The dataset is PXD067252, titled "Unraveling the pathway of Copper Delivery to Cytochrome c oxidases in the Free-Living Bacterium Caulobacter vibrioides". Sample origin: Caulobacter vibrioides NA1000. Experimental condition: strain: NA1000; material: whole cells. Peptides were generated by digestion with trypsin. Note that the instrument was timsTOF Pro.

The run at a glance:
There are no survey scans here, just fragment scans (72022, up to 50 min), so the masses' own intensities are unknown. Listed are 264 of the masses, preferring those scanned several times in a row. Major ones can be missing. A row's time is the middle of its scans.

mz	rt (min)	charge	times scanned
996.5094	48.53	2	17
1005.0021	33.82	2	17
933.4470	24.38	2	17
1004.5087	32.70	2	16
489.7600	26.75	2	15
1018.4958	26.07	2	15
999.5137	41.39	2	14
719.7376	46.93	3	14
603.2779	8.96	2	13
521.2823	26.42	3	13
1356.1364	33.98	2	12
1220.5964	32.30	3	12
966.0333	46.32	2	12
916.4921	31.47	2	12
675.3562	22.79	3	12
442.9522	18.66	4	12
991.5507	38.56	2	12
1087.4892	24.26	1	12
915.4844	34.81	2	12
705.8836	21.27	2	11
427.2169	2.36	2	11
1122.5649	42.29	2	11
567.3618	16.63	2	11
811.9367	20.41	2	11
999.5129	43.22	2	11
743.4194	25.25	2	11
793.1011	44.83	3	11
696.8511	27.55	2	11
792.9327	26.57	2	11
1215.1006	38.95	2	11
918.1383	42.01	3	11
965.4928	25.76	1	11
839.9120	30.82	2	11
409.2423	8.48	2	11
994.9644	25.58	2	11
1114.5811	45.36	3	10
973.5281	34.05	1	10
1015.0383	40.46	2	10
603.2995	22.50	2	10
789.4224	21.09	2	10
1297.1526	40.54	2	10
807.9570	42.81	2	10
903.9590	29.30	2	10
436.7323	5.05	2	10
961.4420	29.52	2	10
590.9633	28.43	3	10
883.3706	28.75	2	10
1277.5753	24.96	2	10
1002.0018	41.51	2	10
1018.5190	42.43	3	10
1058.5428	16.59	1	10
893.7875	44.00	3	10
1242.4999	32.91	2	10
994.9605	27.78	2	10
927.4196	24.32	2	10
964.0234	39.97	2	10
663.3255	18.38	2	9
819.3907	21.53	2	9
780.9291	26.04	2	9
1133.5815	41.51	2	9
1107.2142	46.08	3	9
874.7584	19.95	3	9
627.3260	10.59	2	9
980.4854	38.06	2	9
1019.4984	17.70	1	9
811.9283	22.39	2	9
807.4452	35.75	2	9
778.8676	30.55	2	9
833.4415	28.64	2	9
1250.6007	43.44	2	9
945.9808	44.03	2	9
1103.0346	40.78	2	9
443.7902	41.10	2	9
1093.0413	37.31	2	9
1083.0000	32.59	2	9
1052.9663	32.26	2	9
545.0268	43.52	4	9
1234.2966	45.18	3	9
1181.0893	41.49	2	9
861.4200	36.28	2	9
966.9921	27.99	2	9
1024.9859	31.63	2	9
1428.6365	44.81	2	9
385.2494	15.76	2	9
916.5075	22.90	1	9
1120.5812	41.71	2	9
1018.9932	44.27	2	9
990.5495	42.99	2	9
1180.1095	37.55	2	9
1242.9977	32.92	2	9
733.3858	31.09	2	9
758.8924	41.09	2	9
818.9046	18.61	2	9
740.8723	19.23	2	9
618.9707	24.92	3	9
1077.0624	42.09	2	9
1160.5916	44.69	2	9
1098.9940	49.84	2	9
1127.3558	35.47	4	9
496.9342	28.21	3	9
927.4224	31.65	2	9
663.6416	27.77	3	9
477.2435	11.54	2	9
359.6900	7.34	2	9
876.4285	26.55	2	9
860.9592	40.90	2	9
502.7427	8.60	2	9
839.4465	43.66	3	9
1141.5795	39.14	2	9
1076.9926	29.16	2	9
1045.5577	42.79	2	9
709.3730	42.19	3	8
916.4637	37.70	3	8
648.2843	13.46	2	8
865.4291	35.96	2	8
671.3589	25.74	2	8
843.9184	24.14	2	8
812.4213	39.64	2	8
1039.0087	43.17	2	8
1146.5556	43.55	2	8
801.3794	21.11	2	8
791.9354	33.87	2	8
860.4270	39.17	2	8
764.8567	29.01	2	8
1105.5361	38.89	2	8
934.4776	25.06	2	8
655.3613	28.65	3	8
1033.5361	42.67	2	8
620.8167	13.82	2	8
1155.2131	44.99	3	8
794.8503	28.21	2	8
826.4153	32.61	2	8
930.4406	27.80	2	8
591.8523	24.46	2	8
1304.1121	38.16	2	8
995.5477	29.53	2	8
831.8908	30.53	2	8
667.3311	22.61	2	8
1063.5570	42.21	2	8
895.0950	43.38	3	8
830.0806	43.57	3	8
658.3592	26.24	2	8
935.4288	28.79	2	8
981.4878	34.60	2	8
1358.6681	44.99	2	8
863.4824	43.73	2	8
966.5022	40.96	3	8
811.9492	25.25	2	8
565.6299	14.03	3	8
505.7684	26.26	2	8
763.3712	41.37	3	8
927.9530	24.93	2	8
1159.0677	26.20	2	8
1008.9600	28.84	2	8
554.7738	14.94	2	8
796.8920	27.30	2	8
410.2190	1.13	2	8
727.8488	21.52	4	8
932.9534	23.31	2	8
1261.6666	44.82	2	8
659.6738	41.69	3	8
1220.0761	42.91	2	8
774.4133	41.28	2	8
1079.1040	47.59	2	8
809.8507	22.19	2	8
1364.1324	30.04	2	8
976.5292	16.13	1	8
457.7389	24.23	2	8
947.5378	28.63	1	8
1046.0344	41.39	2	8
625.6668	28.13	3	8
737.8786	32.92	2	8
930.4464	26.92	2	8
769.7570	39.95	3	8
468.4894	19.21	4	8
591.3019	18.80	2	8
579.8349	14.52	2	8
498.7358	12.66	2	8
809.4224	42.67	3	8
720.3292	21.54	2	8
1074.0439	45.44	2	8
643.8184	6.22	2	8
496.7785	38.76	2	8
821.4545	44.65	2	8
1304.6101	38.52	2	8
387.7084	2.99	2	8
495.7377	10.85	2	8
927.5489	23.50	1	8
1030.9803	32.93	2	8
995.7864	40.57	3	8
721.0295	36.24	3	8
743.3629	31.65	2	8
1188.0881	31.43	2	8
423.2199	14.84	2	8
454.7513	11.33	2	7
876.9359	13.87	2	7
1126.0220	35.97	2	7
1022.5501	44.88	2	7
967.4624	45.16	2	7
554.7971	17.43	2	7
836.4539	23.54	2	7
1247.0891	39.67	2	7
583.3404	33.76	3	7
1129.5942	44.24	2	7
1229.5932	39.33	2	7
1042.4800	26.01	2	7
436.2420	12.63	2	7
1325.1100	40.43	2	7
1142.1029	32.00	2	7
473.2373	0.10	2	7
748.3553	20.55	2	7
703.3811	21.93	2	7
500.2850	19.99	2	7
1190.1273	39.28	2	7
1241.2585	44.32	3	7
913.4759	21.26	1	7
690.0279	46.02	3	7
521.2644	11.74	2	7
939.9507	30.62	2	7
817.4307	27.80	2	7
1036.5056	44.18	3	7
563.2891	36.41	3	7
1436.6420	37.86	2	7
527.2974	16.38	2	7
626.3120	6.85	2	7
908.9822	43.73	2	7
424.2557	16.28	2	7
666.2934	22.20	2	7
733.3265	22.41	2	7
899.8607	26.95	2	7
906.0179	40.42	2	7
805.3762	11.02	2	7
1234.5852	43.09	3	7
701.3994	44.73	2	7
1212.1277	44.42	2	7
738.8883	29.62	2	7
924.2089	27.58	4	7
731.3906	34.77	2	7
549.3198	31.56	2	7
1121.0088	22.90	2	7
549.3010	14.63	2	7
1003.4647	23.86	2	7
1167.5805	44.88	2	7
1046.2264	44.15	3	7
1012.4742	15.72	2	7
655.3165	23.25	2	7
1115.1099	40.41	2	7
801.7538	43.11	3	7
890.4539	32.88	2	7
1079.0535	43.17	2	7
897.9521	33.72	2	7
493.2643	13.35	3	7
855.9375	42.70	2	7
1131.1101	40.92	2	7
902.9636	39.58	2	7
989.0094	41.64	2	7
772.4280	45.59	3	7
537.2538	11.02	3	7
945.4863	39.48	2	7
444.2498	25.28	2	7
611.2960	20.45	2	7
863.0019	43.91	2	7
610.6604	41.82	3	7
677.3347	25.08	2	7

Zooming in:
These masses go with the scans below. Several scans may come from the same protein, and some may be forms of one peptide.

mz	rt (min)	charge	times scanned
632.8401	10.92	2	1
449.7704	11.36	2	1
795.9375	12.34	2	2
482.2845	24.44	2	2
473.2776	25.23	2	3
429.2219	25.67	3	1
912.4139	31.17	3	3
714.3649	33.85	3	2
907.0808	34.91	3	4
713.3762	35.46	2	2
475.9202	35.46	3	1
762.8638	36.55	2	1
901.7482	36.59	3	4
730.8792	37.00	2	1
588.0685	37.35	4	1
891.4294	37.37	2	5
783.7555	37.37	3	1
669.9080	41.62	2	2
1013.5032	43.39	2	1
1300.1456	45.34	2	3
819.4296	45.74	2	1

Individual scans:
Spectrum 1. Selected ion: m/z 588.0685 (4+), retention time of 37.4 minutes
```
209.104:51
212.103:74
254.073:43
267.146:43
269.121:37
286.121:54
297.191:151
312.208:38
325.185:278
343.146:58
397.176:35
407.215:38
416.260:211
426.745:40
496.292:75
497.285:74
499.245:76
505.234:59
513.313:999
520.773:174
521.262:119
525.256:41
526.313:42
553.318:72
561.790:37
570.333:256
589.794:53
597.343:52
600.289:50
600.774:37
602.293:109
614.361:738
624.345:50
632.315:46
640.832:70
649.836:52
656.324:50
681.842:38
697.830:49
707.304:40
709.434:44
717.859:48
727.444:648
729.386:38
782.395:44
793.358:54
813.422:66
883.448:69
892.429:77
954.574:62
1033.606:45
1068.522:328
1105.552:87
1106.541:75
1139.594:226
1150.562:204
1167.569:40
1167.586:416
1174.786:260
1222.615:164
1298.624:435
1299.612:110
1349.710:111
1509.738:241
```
Potential peptides:
1) FKDQGVHANAVMPGGILTPLQR | 99%
From: Probable oxidoreductase (CCNA_00403, A0A0H3C6R5)
What each peak is:
- int HA, 209.104
- int PGG, 212.103
- int MPG, 286.121
- int PGGI, 325.185
- y3, 416.260
- y4-NH3, 496.292
- b9++, 499.245
- y4, 513.313
- y10++, 526.313
- y5, 614.361
- y6-H2O, 709.434
- y6, 727.444
- b8, 883.448
- y9, 954.574
- y10-H2O, 1033.606
- b10, 1068.522
- a11, 1139.594
- b11-NH3, 1150.562
- b11, 1167.586
- b12, 1298.624
- b15, 1509.738

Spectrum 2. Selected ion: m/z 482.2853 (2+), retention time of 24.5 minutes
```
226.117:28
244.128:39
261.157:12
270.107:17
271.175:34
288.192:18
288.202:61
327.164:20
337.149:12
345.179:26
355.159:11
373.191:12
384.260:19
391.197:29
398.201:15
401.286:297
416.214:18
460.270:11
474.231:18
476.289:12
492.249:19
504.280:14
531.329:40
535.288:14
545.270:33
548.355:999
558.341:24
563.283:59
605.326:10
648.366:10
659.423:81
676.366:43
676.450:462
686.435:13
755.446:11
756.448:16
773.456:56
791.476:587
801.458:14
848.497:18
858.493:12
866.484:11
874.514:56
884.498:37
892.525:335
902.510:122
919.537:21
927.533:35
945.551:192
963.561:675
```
Potential peptides:
1) ATDKFIIR | 99%
From: Large ribosomal subunit protein uL2 (rplB, B8H4D7)
What each peak is:
- int DK, 244.128
- int FI, 261.157
- b3-H2O, 270.107
- y2-NH3, 271.175
- y2, 288.202
- int TDK-H2O, 327.164
- int TDK, 345.179
- y3-NH3, 384.260
- int DKF, 391.197
- b4-H2O, 398.201
- y3, 401.286
- b4, 416.214
- int DKFI, 504.280
- y4-NH3, 531.329
- a5, 535.288
- b5-H2O, 545.270
- y4, 548.355
- b5, 563.283
- a6, 648.366
- y5-NH3, 659.423
- b6, 676.366
- y5, 676.450
- y6, 791.476
- y7-H2O, 874.514
- y7, 892.525
- parent, 963.561

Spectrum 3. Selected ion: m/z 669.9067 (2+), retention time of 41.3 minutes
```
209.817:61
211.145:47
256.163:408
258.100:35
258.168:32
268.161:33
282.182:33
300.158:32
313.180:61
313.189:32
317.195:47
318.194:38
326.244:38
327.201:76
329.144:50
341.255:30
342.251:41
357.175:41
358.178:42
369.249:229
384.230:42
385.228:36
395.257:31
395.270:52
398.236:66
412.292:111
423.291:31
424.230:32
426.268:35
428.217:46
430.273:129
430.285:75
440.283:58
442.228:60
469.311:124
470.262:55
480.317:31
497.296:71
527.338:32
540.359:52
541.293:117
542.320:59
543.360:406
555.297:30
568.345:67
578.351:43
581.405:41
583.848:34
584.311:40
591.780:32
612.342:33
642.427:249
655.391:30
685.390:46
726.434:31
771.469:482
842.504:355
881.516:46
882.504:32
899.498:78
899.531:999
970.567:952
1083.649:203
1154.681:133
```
Potential peptides:
1) ALALAGAEVIIAAR | 99%
From: Probable oxidoreductase (CCNA_00403, A0A0H3C6R5)
What each peak is:
- b3, 256.163
- int ALAG, 313.189
- y3, 317.195
- int VII, 326.244
- int AGAE, 329.144
- a4, 341.255
- int GAEV, 357.175
- b4, 369.249
- a5, 412.292
- y4, 430.273
- b5, 440.283
- y11++, 542.320
- y5, 543.360
- b7, 568.345
- y6, 642.427
- y7, 771.469
- y8, 842.504
- y9-H2O, 881.516
- y9-NH3, 882.504
- y9, 899.531
- y10, 970.567
- y11, 1083.649
- y12, 1154.681

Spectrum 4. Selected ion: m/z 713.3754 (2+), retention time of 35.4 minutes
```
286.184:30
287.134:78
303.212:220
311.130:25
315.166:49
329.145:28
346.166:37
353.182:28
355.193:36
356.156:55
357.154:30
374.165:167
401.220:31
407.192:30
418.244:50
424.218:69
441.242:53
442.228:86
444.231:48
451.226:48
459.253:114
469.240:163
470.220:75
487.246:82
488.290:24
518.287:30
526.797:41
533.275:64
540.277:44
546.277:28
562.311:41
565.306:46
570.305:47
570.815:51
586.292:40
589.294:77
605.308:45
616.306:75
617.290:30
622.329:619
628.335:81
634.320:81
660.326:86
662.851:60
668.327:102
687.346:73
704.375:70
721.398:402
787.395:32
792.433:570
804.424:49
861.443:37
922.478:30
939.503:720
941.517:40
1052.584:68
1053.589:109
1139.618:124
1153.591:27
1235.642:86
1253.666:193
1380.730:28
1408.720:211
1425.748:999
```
Potential peptides:
1) TANSLFAVGFDKR | 99%
From: Probable oxidoreductase (CCNA_00403, A0A0H3C6R5)
What each peak is:
- y2-NH3, 286.184
- b3, 287.134
- y2, 303.212
- int NSL, 315.166
- b4-H2O, 356.156
- b4, 374.165
- y3, 418.244
- a5, 459.253
- b5-H2O, 469.240
- b5-NH3, 470.220
- b5, 487.246
- y9-NH3++, 518.287
- y9++, 526.797
- y4, 565.306
- y10++, 570.305
- y5-NH3, 605.308
- b6-H2O, 616.306
- b6-NH3, 617.290
- y5, 622.329
- b6, 634.320
- y12++, 662.851
- b7-H2O, 687.346
- parent-H2O++, 704.375
- y6, 721.398
- b8-NH3, 787.395
- y7, 792.433
- b8, 804.424
- b9, 861.443
- y8-NH3, 922.478
- y8, 939.503
- y9, 1052.584
- y10, 1139.618
- y11-H2O, 1235.642
- y11, 1253.666
- parent, 1425.748

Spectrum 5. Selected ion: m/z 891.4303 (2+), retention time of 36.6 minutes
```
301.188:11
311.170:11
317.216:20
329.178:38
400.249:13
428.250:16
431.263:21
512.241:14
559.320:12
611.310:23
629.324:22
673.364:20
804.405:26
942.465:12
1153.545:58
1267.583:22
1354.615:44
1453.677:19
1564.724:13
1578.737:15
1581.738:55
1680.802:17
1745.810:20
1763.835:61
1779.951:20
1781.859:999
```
Potential peptides:
1) TVGAVSNPDHMNQNLGK | 99%
From: Large ribosomal subunit protein uL2 (rplB, B8H4D7)
What each peak is:
- a4, 301.188
- b4-H2O, 311.170
- y3, 317.216
- b4, 329.178
- b5, 428.250
- y4, 431.263
- y5, 559.320
- b7-H2O, 611.310
- b7, 629.324
- y6, 673.364
- y7, 804.405
- y10, 1153.545
- y11, 1267.583
- y12, 1354.615
- y13, 1453.677
- y15-NH3, 1564.724
- b15, 1578.737
- y15, 1581.738
- y16, 1680.802
- parent, 1781.859

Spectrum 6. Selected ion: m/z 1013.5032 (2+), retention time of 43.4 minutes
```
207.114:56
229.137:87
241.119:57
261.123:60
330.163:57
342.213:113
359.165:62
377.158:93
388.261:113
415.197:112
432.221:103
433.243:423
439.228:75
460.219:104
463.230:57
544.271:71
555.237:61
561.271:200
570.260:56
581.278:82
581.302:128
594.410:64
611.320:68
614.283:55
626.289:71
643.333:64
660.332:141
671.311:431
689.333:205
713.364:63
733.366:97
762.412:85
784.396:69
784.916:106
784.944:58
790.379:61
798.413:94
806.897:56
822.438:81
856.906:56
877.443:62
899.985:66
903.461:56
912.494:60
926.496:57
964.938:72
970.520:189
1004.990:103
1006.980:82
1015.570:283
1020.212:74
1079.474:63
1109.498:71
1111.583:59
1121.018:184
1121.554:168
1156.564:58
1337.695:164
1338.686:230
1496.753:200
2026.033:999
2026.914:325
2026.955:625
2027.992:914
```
Potential peptides:
1) TTAWTQPEAAFAGLAATYR | 90%
From: Beta-lactamase family protein (CCNA_03743, A0A0H3CD04)
What each peak is:
- a4, 432.221
- y3, 439.228
- b4, 460.219
- b5, 561.271
- y5, 581.302
- y13-H2O++, 660.332
- b6-H2O, 671.311
- b6, 689.333
- y14++, 733.366
- y8, 822.438
- y17-H2O++, 903.461
- parent-NH3++, 1004.990
- y11, 1111.583
- y13, 1337.695

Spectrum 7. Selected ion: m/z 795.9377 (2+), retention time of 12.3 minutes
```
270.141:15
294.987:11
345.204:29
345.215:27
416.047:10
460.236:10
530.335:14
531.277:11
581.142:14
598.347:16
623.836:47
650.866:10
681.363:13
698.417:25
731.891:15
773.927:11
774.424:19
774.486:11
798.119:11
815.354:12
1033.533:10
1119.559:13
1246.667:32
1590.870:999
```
Potential peptides:
1) TSGGRHPVTPAGKPTK | 60%
2) anything else | 40%
From: Large ribosomal subunit protein uL2 (rplB, B8H4D7), if the peptide is right
What each peak is:
- y3, 345.215
- y5, 530.335
- b11++, 531.277
- b13++, 623.836
- y7, 698.417
- b13, 1246.667
- parent, 1590.870

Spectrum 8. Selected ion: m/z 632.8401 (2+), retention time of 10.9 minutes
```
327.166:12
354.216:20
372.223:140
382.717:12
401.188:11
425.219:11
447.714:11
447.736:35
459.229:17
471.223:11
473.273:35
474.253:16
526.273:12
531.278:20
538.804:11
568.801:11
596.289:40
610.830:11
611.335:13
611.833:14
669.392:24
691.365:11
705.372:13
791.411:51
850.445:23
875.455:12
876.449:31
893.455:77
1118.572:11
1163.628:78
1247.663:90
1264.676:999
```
Potential peptides:
1) TSGGRHPVTPAGK | 99%
From: Large ribosomal subunit protein uL2 (rplB, B8H4D7)
What each peak is:
- int TPAG, 327.166
- y4-H2O, 354.216
- y4, 372.223
- b5, 459.229
- y5, 473.273
- b11++, 531.278
- y11++, 538.804
- b6, 596.289
- y7, 669.392
- b9-H2O, 875.455
- b9, 893.455
- b12, 1118.572
- y12, 1163.628
- parent, 1264.676

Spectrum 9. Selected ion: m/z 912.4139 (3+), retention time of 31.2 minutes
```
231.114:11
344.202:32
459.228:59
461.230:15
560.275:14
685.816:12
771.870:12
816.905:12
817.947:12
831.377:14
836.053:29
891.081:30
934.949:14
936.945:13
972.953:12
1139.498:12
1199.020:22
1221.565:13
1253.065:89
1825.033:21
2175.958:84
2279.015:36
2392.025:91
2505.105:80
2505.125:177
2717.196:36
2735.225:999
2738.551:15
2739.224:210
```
Potential peptides:
1) MVLDTC[Carbamidomethyl]M[Oxidation]ATVGAVSNPDHM[Oxidation]NQNLGK | 90%
From: Large ribosomal subunit protein uL2 (rplB, B8H4D7)
What each peak is:
- b2, 231.114
- b3, 344.202
- b4, 459.228
- b5, 560.275
- y12++, 685.816
- parent-CH4SO+++, 891.081
- y18++, 934.949
- y23++, 1253.065
- y20, 2175.958
- y22, 2392.025
- y23, 2505.125
- parent, 2735.225

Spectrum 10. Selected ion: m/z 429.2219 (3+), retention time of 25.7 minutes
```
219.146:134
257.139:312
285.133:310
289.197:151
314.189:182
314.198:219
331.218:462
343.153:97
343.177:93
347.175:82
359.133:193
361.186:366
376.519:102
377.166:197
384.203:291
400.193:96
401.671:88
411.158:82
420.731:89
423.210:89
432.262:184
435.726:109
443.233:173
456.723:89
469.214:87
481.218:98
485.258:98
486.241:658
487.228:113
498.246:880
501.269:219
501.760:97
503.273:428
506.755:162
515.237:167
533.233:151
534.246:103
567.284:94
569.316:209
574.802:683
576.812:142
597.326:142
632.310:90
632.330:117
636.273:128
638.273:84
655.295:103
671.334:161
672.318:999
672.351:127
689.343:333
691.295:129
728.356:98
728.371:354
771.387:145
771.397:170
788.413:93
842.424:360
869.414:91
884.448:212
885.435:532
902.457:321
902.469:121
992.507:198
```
Potential peptides:
1) HFVNVWGDRR | 99%
From: Probable oxidoreductase (CCNA_00403, A0A0H3C6R5)
What each peak is:
- a2, 257.139
- b2, 285.133
- y2-NH3, 314.198
- y2, 331.218
- int VWG, 343.177
- int WGD, 359.133
- int FVN, 361.186
- b3, 384.203
- b8-H2O++, 469.214
- b4-NH3, 481.218
- y4-H2O, 485.258
- y4-NH3, 486.241
- b4, 498.246
- y8++, 501.269
- y4, 503.273
- int WGDR, 515.237
- a5, 569.316
- y9++, 574.802
- b5, 597.326
- y5-H2O, 671.334
- y5-NH3, 672.318
- y5, 689.343
- y6-NH3, 771.387
- y6, 788.413
- y7-H2O, 884.448
- y7-NH3, 885.435
- y7, 902.457

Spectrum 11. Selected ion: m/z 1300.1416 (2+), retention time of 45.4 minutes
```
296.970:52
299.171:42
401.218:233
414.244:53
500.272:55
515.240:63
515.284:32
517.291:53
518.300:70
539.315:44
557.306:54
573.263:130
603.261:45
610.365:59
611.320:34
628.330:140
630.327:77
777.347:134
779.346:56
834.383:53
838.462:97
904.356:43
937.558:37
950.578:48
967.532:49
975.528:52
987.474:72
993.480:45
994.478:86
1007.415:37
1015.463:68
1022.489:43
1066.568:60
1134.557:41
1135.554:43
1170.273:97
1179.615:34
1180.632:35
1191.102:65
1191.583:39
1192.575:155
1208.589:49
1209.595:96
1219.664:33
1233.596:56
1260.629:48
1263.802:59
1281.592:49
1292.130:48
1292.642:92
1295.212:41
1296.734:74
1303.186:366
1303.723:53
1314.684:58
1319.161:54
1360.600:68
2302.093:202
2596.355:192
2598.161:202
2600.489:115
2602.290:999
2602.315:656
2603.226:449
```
Potential peptides:
1) ALLDSQPLQVEDVALETGFGDPER | 90%
From: AraC-family transcriptional regulator (CCNA_03054, A0A0H3CC52)
What each peak is:
- y3, 401.218
- b5, 500.272
- y5, 573.263
- b6, 628.330
- y7, 777.347
- b8, 838.462
- y11, 1191.583
- b12-NH3, 1292.642
- y21, 2302.093

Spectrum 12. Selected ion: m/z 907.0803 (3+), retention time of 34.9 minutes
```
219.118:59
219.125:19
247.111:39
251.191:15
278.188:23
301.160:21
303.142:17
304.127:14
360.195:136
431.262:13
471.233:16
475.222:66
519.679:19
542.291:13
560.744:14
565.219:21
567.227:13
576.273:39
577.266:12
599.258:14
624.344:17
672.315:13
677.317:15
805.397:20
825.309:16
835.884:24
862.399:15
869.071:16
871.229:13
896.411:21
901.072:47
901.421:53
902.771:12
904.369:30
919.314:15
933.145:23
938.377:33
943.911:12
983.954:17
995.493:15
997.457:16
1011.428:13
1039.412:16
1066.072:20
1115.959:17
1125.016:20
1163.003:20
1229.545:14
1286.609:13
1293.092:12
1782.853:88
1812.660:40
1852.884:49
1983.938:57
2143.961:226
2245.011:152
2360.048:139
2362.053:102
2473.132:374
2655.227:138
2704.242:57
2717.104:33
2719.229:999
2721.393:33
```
Potential peptides:
1) M[Oxidation]VLDTC[Carbamidomethyl]MATVGAVSNPDHMNQNLGK | 99%
From: Large ribosomal subunit protein uL2 (rplB, B8H4D7)
What each peak is:
- a2, 219.118
- b2, 247.111
- b3, 360.195
- y4, 431.262
- y8++, 471.233
- b4, 475.222
- y5-NH3, 542.291
- b5, 576.273
- y10++, 577.266
- parent-H2O+++, 901.072
- parent-NH3+++, 901.421
- b8, 938.377
- y19-NH3++, 983.954
- a9, 1011.428
- b9, 1039.412
- y24++, 1286.609
- y18, 1852.884
- y19, 1983.938
- y20, 2143.961
- y21, 2245.011
- y22, 2360.048
- y23, 2473.132
- parent, 2719.229

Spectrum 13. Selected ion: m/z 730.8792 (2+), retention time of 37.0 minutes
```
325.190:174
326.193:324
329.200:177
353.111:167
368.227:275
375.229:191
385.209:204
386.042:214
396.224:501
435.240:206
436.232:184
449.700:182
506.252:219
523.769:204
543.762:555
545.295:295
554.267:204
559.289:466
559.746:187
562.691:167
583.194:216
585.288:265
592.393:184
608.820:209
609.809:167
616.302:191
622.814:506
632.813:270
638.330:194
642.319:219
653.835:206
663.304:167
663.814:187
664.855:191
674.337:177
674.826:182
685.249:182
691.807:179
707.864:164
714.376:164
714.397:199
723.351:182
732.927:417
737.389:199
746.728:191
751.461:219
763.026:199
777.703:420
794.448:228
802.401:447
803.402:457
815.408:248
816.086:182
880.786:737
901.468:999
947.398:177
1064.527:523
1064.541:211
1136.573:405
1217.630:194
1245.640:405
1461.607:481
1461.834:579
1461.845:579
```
Potential peptides: no peptide assigned
A peptide near this m/z would explain some peaks: GGPLAYVQDGDVIR (2+), giving b4 325.190, b5 396.224, b6 559.289, y7 802.401, y8 901.468, y9 1064.541

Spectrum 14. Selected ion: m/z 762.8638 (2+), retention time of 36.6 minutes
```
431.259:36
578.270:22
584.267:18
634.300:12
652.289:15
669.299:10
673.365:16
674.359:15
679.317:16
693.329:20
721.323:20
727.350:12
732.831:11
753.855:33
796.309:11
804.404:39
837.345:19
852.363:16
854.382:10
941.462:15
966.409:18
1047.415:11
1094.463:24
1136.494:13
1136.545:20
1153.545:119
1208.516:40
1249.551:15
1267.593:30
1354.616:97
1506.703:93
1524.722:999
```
Compared with scan 5, the neutral mass is about 257.13 Da lighter. Shared peaks include scan 5's y4, y6, y7, y10, y11 and y12.
Potential peptides:
1) AVSNPDHMNQNLGK | 99%
From: Large ribosomal subunit protein uL2 (rplB, B8H4D7)
What each peak is:
- y4, 431.259
- b6, 584.267
- y11++, 634.300
- b12-H2O++, 652.289
- y12-NH3++, 669.299
- y6, 673.365
- a7, 693.329
- b7, 721.323
- y13++, 727.350
- parent-H2O++, 753.855
- y7, 804.404
- b8, 852.363
- y8, 941.462
- b9, 966.409
- b10, 1094.463
- y10-NH3, 1136.494
- y10, 1153.545
- b11, 1208.516
- y11-H2O, 1249.551
- y11, 1267.593
- y12, 1354.616
- parent, 1524.722

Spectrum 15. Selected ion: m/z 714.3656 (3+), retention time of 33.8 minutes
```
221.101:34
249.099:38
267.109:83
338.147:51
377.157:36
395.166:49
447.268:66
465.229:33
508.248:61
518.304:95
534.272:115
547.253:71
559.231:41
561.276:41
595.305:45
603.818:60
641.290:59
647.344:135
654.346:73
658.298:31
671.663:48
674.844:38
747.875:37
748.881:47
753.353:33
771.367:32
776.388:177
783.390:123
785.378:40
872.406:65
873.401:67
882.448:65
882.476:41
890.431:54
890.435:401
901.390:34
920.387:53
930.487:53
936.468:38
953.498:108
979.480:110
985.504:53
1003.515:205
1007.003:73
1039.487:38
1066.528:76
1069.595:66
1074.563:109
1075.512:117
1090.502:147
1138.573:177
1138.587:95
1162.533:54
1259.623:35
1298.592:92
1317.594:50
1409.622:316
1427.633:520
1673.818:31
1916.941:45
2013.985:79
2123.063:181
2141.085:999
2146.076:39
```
Potential peptides:
1) KPELGEEVANAINEEAGSKR | 99%
From: Probable oxidoreductase (CCNA_00403, A0A0H3C6R5)
What each peak is:
- y4, 447.268
- y5, 518.304
- b10++, 534.272
- b11-NH3++, 561.276
- y6, 647.344
- b6, 654.346
- y19+++, 671.663
- b13-NH3++, 674.844
- b14++, 747.875
- y7, 776.388
- b7, 783.390
- y8-NH3, 873.401
- b8, 882.448
- y8, 890.431
- b9-NH3, 936.468
- b9, 953.498
- y9-H2O, 985.504
- y9, 1003.515
- y19++, 1007.003
- y10, 1074.563
- b11, 1138.573
- y12, 1259.623
- y16, 1673.818
- parent, 2141.085

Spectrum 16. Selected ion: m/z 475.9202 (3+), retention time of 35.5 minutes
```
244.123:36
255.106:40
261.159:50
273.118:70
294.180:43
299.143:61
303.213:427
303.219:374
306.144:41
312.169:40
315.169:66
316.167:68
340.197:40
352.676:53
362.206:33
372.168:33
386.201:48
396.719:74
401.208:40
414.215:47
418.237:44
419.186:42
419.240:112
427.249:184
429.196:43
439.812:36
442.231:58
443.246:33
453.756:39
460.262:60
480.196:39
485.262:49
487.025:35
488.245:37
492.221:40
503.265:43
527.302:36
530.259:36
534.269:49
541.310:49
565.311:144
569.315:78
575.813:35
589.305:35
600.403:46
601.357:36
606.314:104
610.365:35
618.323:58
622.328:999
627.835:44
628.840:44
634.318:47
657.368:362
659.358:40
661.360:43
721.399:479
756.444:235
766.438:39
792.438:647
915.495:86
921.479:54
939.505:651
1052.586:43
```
Same neutral mass as scan 4, at another charge and at about the same time. Shared peaks include that scan's y2, y3, y4, y5, y6, y7, y8 and y9.
Potential peptides:
1) TANSLFAVGFDKR | 99%
From: Probable oxidoreductase (CCNA_00403, A0A0H3C6R5)
What each peak is:
- int ANS-H2O, 255.106
- int LF, 261.159
- int ANS, 273.118
- y2, 303.213
- int ANSL, 386.201
- y7++, 396.719
- y3-NH3, 401.208
- y3, 418.237
- y4, 565.311
- y11-H2O++, 618.323
- y5, 622.328
- b6, 634.318
- y6, 721.399
- y7, 792.438
- y8-H2O, 921.479
- y8, 939.505
- y9, 1052.586

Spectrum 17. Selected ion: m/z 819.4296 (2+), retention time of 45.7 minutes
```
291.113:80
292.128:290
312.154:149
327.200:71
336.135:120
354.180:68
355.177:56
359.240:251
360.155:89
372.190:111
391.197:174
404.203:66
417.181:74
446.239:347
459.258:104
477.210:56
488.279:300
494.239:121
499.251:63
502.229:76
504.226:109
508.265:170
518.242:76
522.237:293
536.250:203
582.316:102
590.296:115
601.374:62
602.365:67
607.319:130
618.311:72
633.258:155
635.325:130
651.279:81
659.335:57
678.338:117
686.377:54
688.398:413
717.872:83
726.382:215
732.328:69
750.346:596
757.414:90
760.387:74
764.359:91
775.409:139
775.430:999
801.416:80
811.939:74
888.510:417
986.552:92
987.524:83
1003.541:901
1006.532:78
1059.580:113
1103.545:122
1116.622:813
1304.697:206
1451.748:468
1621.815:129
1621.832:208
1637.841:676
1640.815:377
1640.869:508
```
Potential peptides:
1) VSFGMLDLSSLEAIR | 99%
From: Probable oxidoreductase (CCNA_00403, A0A0H3C6R5)
What each peak is:
- int SFG, 292.128
- int FGM, 336.135
- y3, 359.240
- b4, 391.197
- int GMLD, 417.181
- y4, 488.279
- a5, 494.239
- b5-H2O, 504.226
- b5, 522.237
- y5, 601.374
- b6, 635.325
- y6, 688.398
- y13-NH3++, 717.872
- y13++, 726.382
- b7-H2O, 732.328
- b7, 750.346
- y7-H2O, 757.414
- y7, 775.430
- y8, 888.510
- y9, 1003.541
- y10, 1116.622
- y12, 1304.697
- y13, 1451.748

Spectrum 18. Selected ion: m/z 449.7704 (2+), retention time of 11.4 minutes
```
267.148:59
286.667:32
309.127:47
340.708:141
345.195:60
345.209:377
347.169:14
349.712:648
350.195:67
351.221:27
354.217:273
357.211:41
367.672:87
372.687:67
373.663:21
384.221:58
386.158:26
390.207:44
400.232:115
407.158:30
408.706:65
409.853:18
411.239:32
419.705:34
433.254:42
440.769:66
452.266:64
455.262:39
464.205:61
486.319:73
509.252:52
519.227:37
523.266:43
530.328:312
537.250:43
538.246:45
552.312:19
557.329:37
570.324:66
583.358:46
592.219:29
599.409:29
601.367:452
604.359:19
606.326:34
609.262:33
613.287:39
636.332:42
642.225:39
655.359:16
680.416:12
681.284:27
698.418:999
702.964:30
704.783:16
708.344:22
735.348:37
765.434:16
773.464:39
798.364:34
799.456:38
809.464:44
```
Potential peptides:
1) VTPAGKPTK | 99%
From: Large ribosomal subunit protein uL2 (rplB, B8H4D7)
What each peak is:
- y7-H2O++, 340.708
- y3, 345.209
- y7++, 349.712
- int GKPT, 384.221
- y8++, 400.232
- parent-H2O++, 440.769
- y5, 530.328
- int PAGKPT, 552.312
- y6-H2O, 583.358
- y6, 601.367
- y7-H2O, 680.416
- y7, 698.418
- y8, 799.456

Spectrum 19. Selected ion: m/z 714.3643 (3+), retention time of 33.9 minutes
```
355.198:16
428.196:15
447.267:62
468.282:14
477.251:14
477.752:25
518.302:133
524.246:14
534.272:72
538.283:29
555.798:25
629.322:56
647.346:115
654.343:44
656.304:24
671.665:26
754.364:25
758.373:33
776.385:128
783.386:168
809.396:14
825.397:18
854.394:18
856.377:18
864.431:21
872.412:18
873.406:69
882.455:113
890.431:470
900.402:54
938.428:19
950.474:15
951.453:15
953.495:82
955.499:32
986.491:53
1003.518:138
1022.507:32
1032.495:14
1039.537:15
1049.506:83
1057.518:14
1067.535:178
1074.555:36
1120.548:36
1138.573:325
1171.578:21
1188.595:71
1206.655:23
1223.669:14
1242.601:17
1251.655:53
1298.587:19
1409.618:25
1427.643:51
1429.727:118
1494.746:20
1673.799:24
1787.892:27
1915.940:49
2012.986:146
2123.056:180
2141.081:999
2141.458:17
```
Same precursor as scan 15 and at about the same time. Recurring here: scan 15's y5, y6, y7, y8, y9, y10, y16 and y19+++.
Potential peptides:
1) KPELGEEVANAINEEAGSKR | 99%
From: Probable oxidoreductase (CCNA_00403, A0A0H3C6R5)
What each peak is:
- b3, 355.198
- y4, 447.267
- b4, 468.282
- b9++, 477.251
- y5, 518.302
- b10++, 534.272
- y6, 647.346
- b6, 654.343
- y19+++, 671.665
- y7-H2O, 758.373
- y7, 776.385
- b7, 783.386
- y8-H2O, 872.412
- y8-NH3, 873.406
- b8, 882.455
- y8, 890.431
- b9, 953.495
- y9-NH3, 986.491
- y9, 1003.518
- a10, 1039.537
- y10-NH3, 1057.518
- b10, 1067.535
- y10, 1074.555
- b11, 1138.573
- y11-NH3, 1171.578
- y11, 1188.595
- a12, 1223.669
- y12-NH3, 1242.601
- b12, 1251.655
- b14, 1494.746
- y16, 1673.799
- y18, 1915.940
- y19, 2012.986
- parent, 2141.081

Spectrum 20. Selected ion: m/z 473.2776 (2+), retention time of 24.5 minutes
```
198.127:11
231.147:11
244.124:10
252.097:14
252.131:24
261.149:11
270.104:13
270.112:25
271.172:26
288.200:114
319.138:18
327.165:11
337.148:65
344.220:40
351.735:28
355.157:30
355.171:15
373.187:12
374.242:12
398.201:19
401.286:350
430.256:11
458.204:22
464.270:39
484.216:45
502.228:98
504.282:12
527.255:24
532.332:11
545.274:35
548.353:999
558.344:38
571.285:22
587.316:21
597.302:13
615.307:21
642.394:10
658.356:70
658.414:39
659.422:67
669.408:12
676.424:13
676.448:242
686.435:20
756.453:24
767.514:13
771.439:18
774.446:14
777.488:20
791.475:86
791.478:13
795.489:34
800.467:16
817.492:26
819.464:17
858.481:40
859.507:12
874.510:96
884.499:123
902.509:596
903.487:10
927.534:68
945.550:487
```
Against scan 2, this peptide measures about 18.02 Da lighter. Shared peaks include scan 2's y2, y3, y4, y5 and y6. Moved by the same mass: that scan's b4 to 398.201, b5 to 545.274, b6 to 658.356, y7 to 874.510.
Potential peptides:
1) AT[Dehydrated]DKFIIR | 90%
From: Large ribosomal subunit protein uL2 (rplB, B8H4D7)
What each peak is:
- b3-H2O, 252.097
- b3, 270.112
- y2-NH3, 271.172
- y2, 288.200
- int T[Dehydrated]DK, 327.165
- int FII, 374.242
- b4, 398.201
- y3, 401.286
- parent-H2O++, 464.270
- int DKFI, 504.282
- b5-H2O, 527.255
- b5, 545.274
- y4, 548.353
- b6, 658.356
- y5-NH3, 659.422
- y5, 676.448
- b7, 771.439
- y6-NH3, 774.446
- y6, 791.478
- y7, 874.510
- parent, 945.550

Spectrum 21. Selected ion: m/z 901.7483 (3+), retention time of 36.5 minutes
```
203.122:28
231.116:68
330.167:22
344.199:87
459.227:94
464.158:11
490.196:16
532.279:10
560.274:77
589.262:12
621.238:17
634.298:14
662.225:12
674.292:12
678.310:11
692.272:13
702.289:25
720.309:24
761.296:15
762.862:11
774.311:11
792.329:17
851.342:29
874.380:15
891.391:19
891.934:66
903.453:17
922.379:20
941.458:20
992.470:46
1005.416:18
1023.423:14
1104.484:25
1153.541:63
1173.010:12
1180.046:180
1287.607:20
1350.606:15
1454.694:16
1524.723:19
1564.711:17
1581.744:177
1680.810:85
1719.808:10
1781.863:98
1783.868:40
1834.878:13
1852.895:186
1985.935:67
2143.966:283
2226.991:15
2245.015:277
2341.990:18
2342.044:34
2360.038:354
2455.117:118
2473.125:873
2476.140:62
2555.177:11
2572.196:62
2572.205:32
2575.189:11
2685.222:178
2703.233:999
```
Relative to scan 12, this peptide measures about 16.00 Da lighter. Shared peaks include scan 12's y18, y20, y21, y22 and y23. Moved by the same mass: that scan's b2 to 231.116, b3 to 344.199, b4 to 459.227, b5 to 560.274, b8 to 922.379.
Potential peptides:
1) MVLDTC[Carbamidomethyl]MATVGAVSNPDHMNQNLGK | 99%
From: Large ribosomal subunit protein uL2 (rplB, B8H4D7)
What each peak is:
- a2, 203.122
- b2, 231.116
- int LDT, 330.167
- b3, 344.199
- b4, 459.227
- int LDTC[Carbamidomethyl], 490.196
- a5, 532.279
- b5, 560.274
- y11++, 634.298
- b6-H2O, 702.289
- b6, 720.309
- y14++, 762.862
- b7, 851.342
- b8, 922.379
- y8, 941.458
- y19++, 992.470
- b9-H2O, 1005.416
- b9, 1023.423
- b10-H2O, 1104.484
- y10, 1153.541
- y14, 1524.723
- y15-NH3, 1564.711
- y15, 1581.744
- y16, 1680.810
- y17, 1781.863
- y18-H2O, 1834.878
- y18, 1852.895
- y20, 2143.966
- y21-H2O, 2226.991
- y21, 2245.015
- y22-H2O, 2342.044
- y22, 2360.038
- y23-H2O, 2455.117
- y23, 2473.125
- y24-NH3, 2555.177
- y24, 2572.196
- parent, 2703.233

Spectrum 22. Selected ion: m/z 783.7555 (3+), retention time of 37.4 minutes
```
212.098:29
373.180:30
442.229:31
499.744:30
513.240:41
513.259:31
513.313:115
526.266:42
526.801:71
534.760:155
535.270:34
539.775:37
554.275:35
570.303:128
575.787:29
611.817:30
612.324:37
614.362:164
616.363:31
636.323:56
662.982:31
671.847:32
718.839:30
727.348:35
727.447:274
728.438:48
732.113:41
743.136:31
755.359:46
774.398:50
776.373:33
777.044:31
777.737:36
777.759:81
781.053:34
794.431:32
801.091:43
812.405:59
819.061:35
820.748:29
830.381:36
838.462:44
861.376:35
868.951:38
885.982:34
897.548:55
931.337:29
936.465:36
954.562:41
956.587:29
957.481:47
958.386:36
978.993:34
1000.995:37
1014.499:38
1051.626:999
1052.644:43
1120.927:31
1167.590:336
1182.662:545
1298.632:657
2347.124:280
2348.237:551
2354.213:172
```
Same neutral mass as scan 1, in a different charge state and at about the same time. Shared peaks include that scan's b11, b12, y4, y5, y6 and y9.
Potential peptides:
1) FKDQGVHANAVMPGGILTPLQR | 99%
From: Probable oxidoreductase (CCNA_00403, A0A0H3C6R5)
What each peak is:
- b8++, 442.229
- y4, 513.313
- b10++, 534.760
- b11-NH3++, 575.787
- y5, 614.362
- y6, 727.447
- b15++, 755.359
- parent-H2O+++, 777.759
- b7, 812.405
- y8, 897.548
- y9, 954.562
- y10, 1051.626
- b11, 1167.590
- y11, 1182.662
- b12, 1298.632

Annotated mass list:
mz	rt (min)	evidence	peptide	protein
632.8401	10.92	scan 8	TSGGRHPVTPAGK	rplB
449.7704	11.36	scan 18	VTPAGKPTK	rplB
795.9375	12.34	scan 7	TSGGRHPVTPAGKPTK (uncertain)	rplB, if the peptide is right
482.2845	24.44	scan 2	ATDKFIIR	rplB
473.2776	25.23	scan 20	AT[Dehydrated]DKFIIR	rplB
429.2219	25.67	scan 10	HFVNVWGDRR	Probable oxidoreductase (A0A0H3C6R5)
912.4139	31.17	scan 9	MVLDTC[Carbamidomethyl]M[Oxidation]ATVGAVSNPDHM[Oxidation]NQNLGK	rplB
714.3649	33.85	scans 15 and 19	KPELGEEVANAINEEAGSKR	Probable oxidoreductase (A0A0H3C6R5)
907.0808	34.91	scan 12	M[Oxidation]VLDTC[Carbamidomethyl]MATVGAVSNPDHMNQNLGK	rplB
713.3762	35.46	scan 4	TANSLFAVGFDKR	Probable oxidoreductase (A0A0H3C6R5)
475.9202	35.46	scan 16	TANSLFAVGFDKR	Probable oxidoreductase (A0A0H3C6R5)
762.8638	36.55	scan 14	AVSNPDHMNQNLGK	rplB
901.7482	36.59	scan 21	MVLDTC[Carbamidomethyl]MATVGAVSNPDHMNQNLGK	rplB
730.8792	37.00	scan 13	unassigned	-
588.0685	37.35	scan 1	FKDQGVHANAVMPGGILTPLQR	Probable oxidoreductase (A0A0H3C6R5)
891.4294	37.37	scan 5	TVGAVSNPDHMNQNLGK	rplB
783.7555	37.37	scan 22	FKDQGVHANAVMPGGILTPLQR	Probable oxidoreductase (A0A0H3C6R5)
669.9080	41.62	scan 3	ALALAGAEVIIAAR	Probable oxidoreductase (A0A0H3C6R5)
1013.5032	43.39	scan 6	TTAWTQPEAAFAGLAATYR	Beta-lactamase family protein (A0A0H3CD04)
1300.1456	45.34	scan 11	ALLDSQPLQVEDVALETGFGDPER	AraC-family transcriptional regulator (A0A0H3CC52)
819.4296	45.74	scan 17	VSFGMLDLSSLEAIR	Probable oxidoreductase (A0A0H3C6R5)

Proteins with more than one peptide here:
- Scans 1, 3, 4, 10, 15, 16, 17, 19 and 22: 6 peptides of Probable oxidoreductase (CCNA_00403, A0A0H3C6R5). These scans cover residues 45-103 and 196-230 of its 323 residues.
- Scans 2, 5, 8, 9, 12, 14, 18, 20 and 21: 6 peptides of Large ribosomal subunit protein uL2 (rplB, B8H4D7). These scans cover residues 183-207, 239-254 and 263-270 of its 279 residues. Scan 7 may belong here too.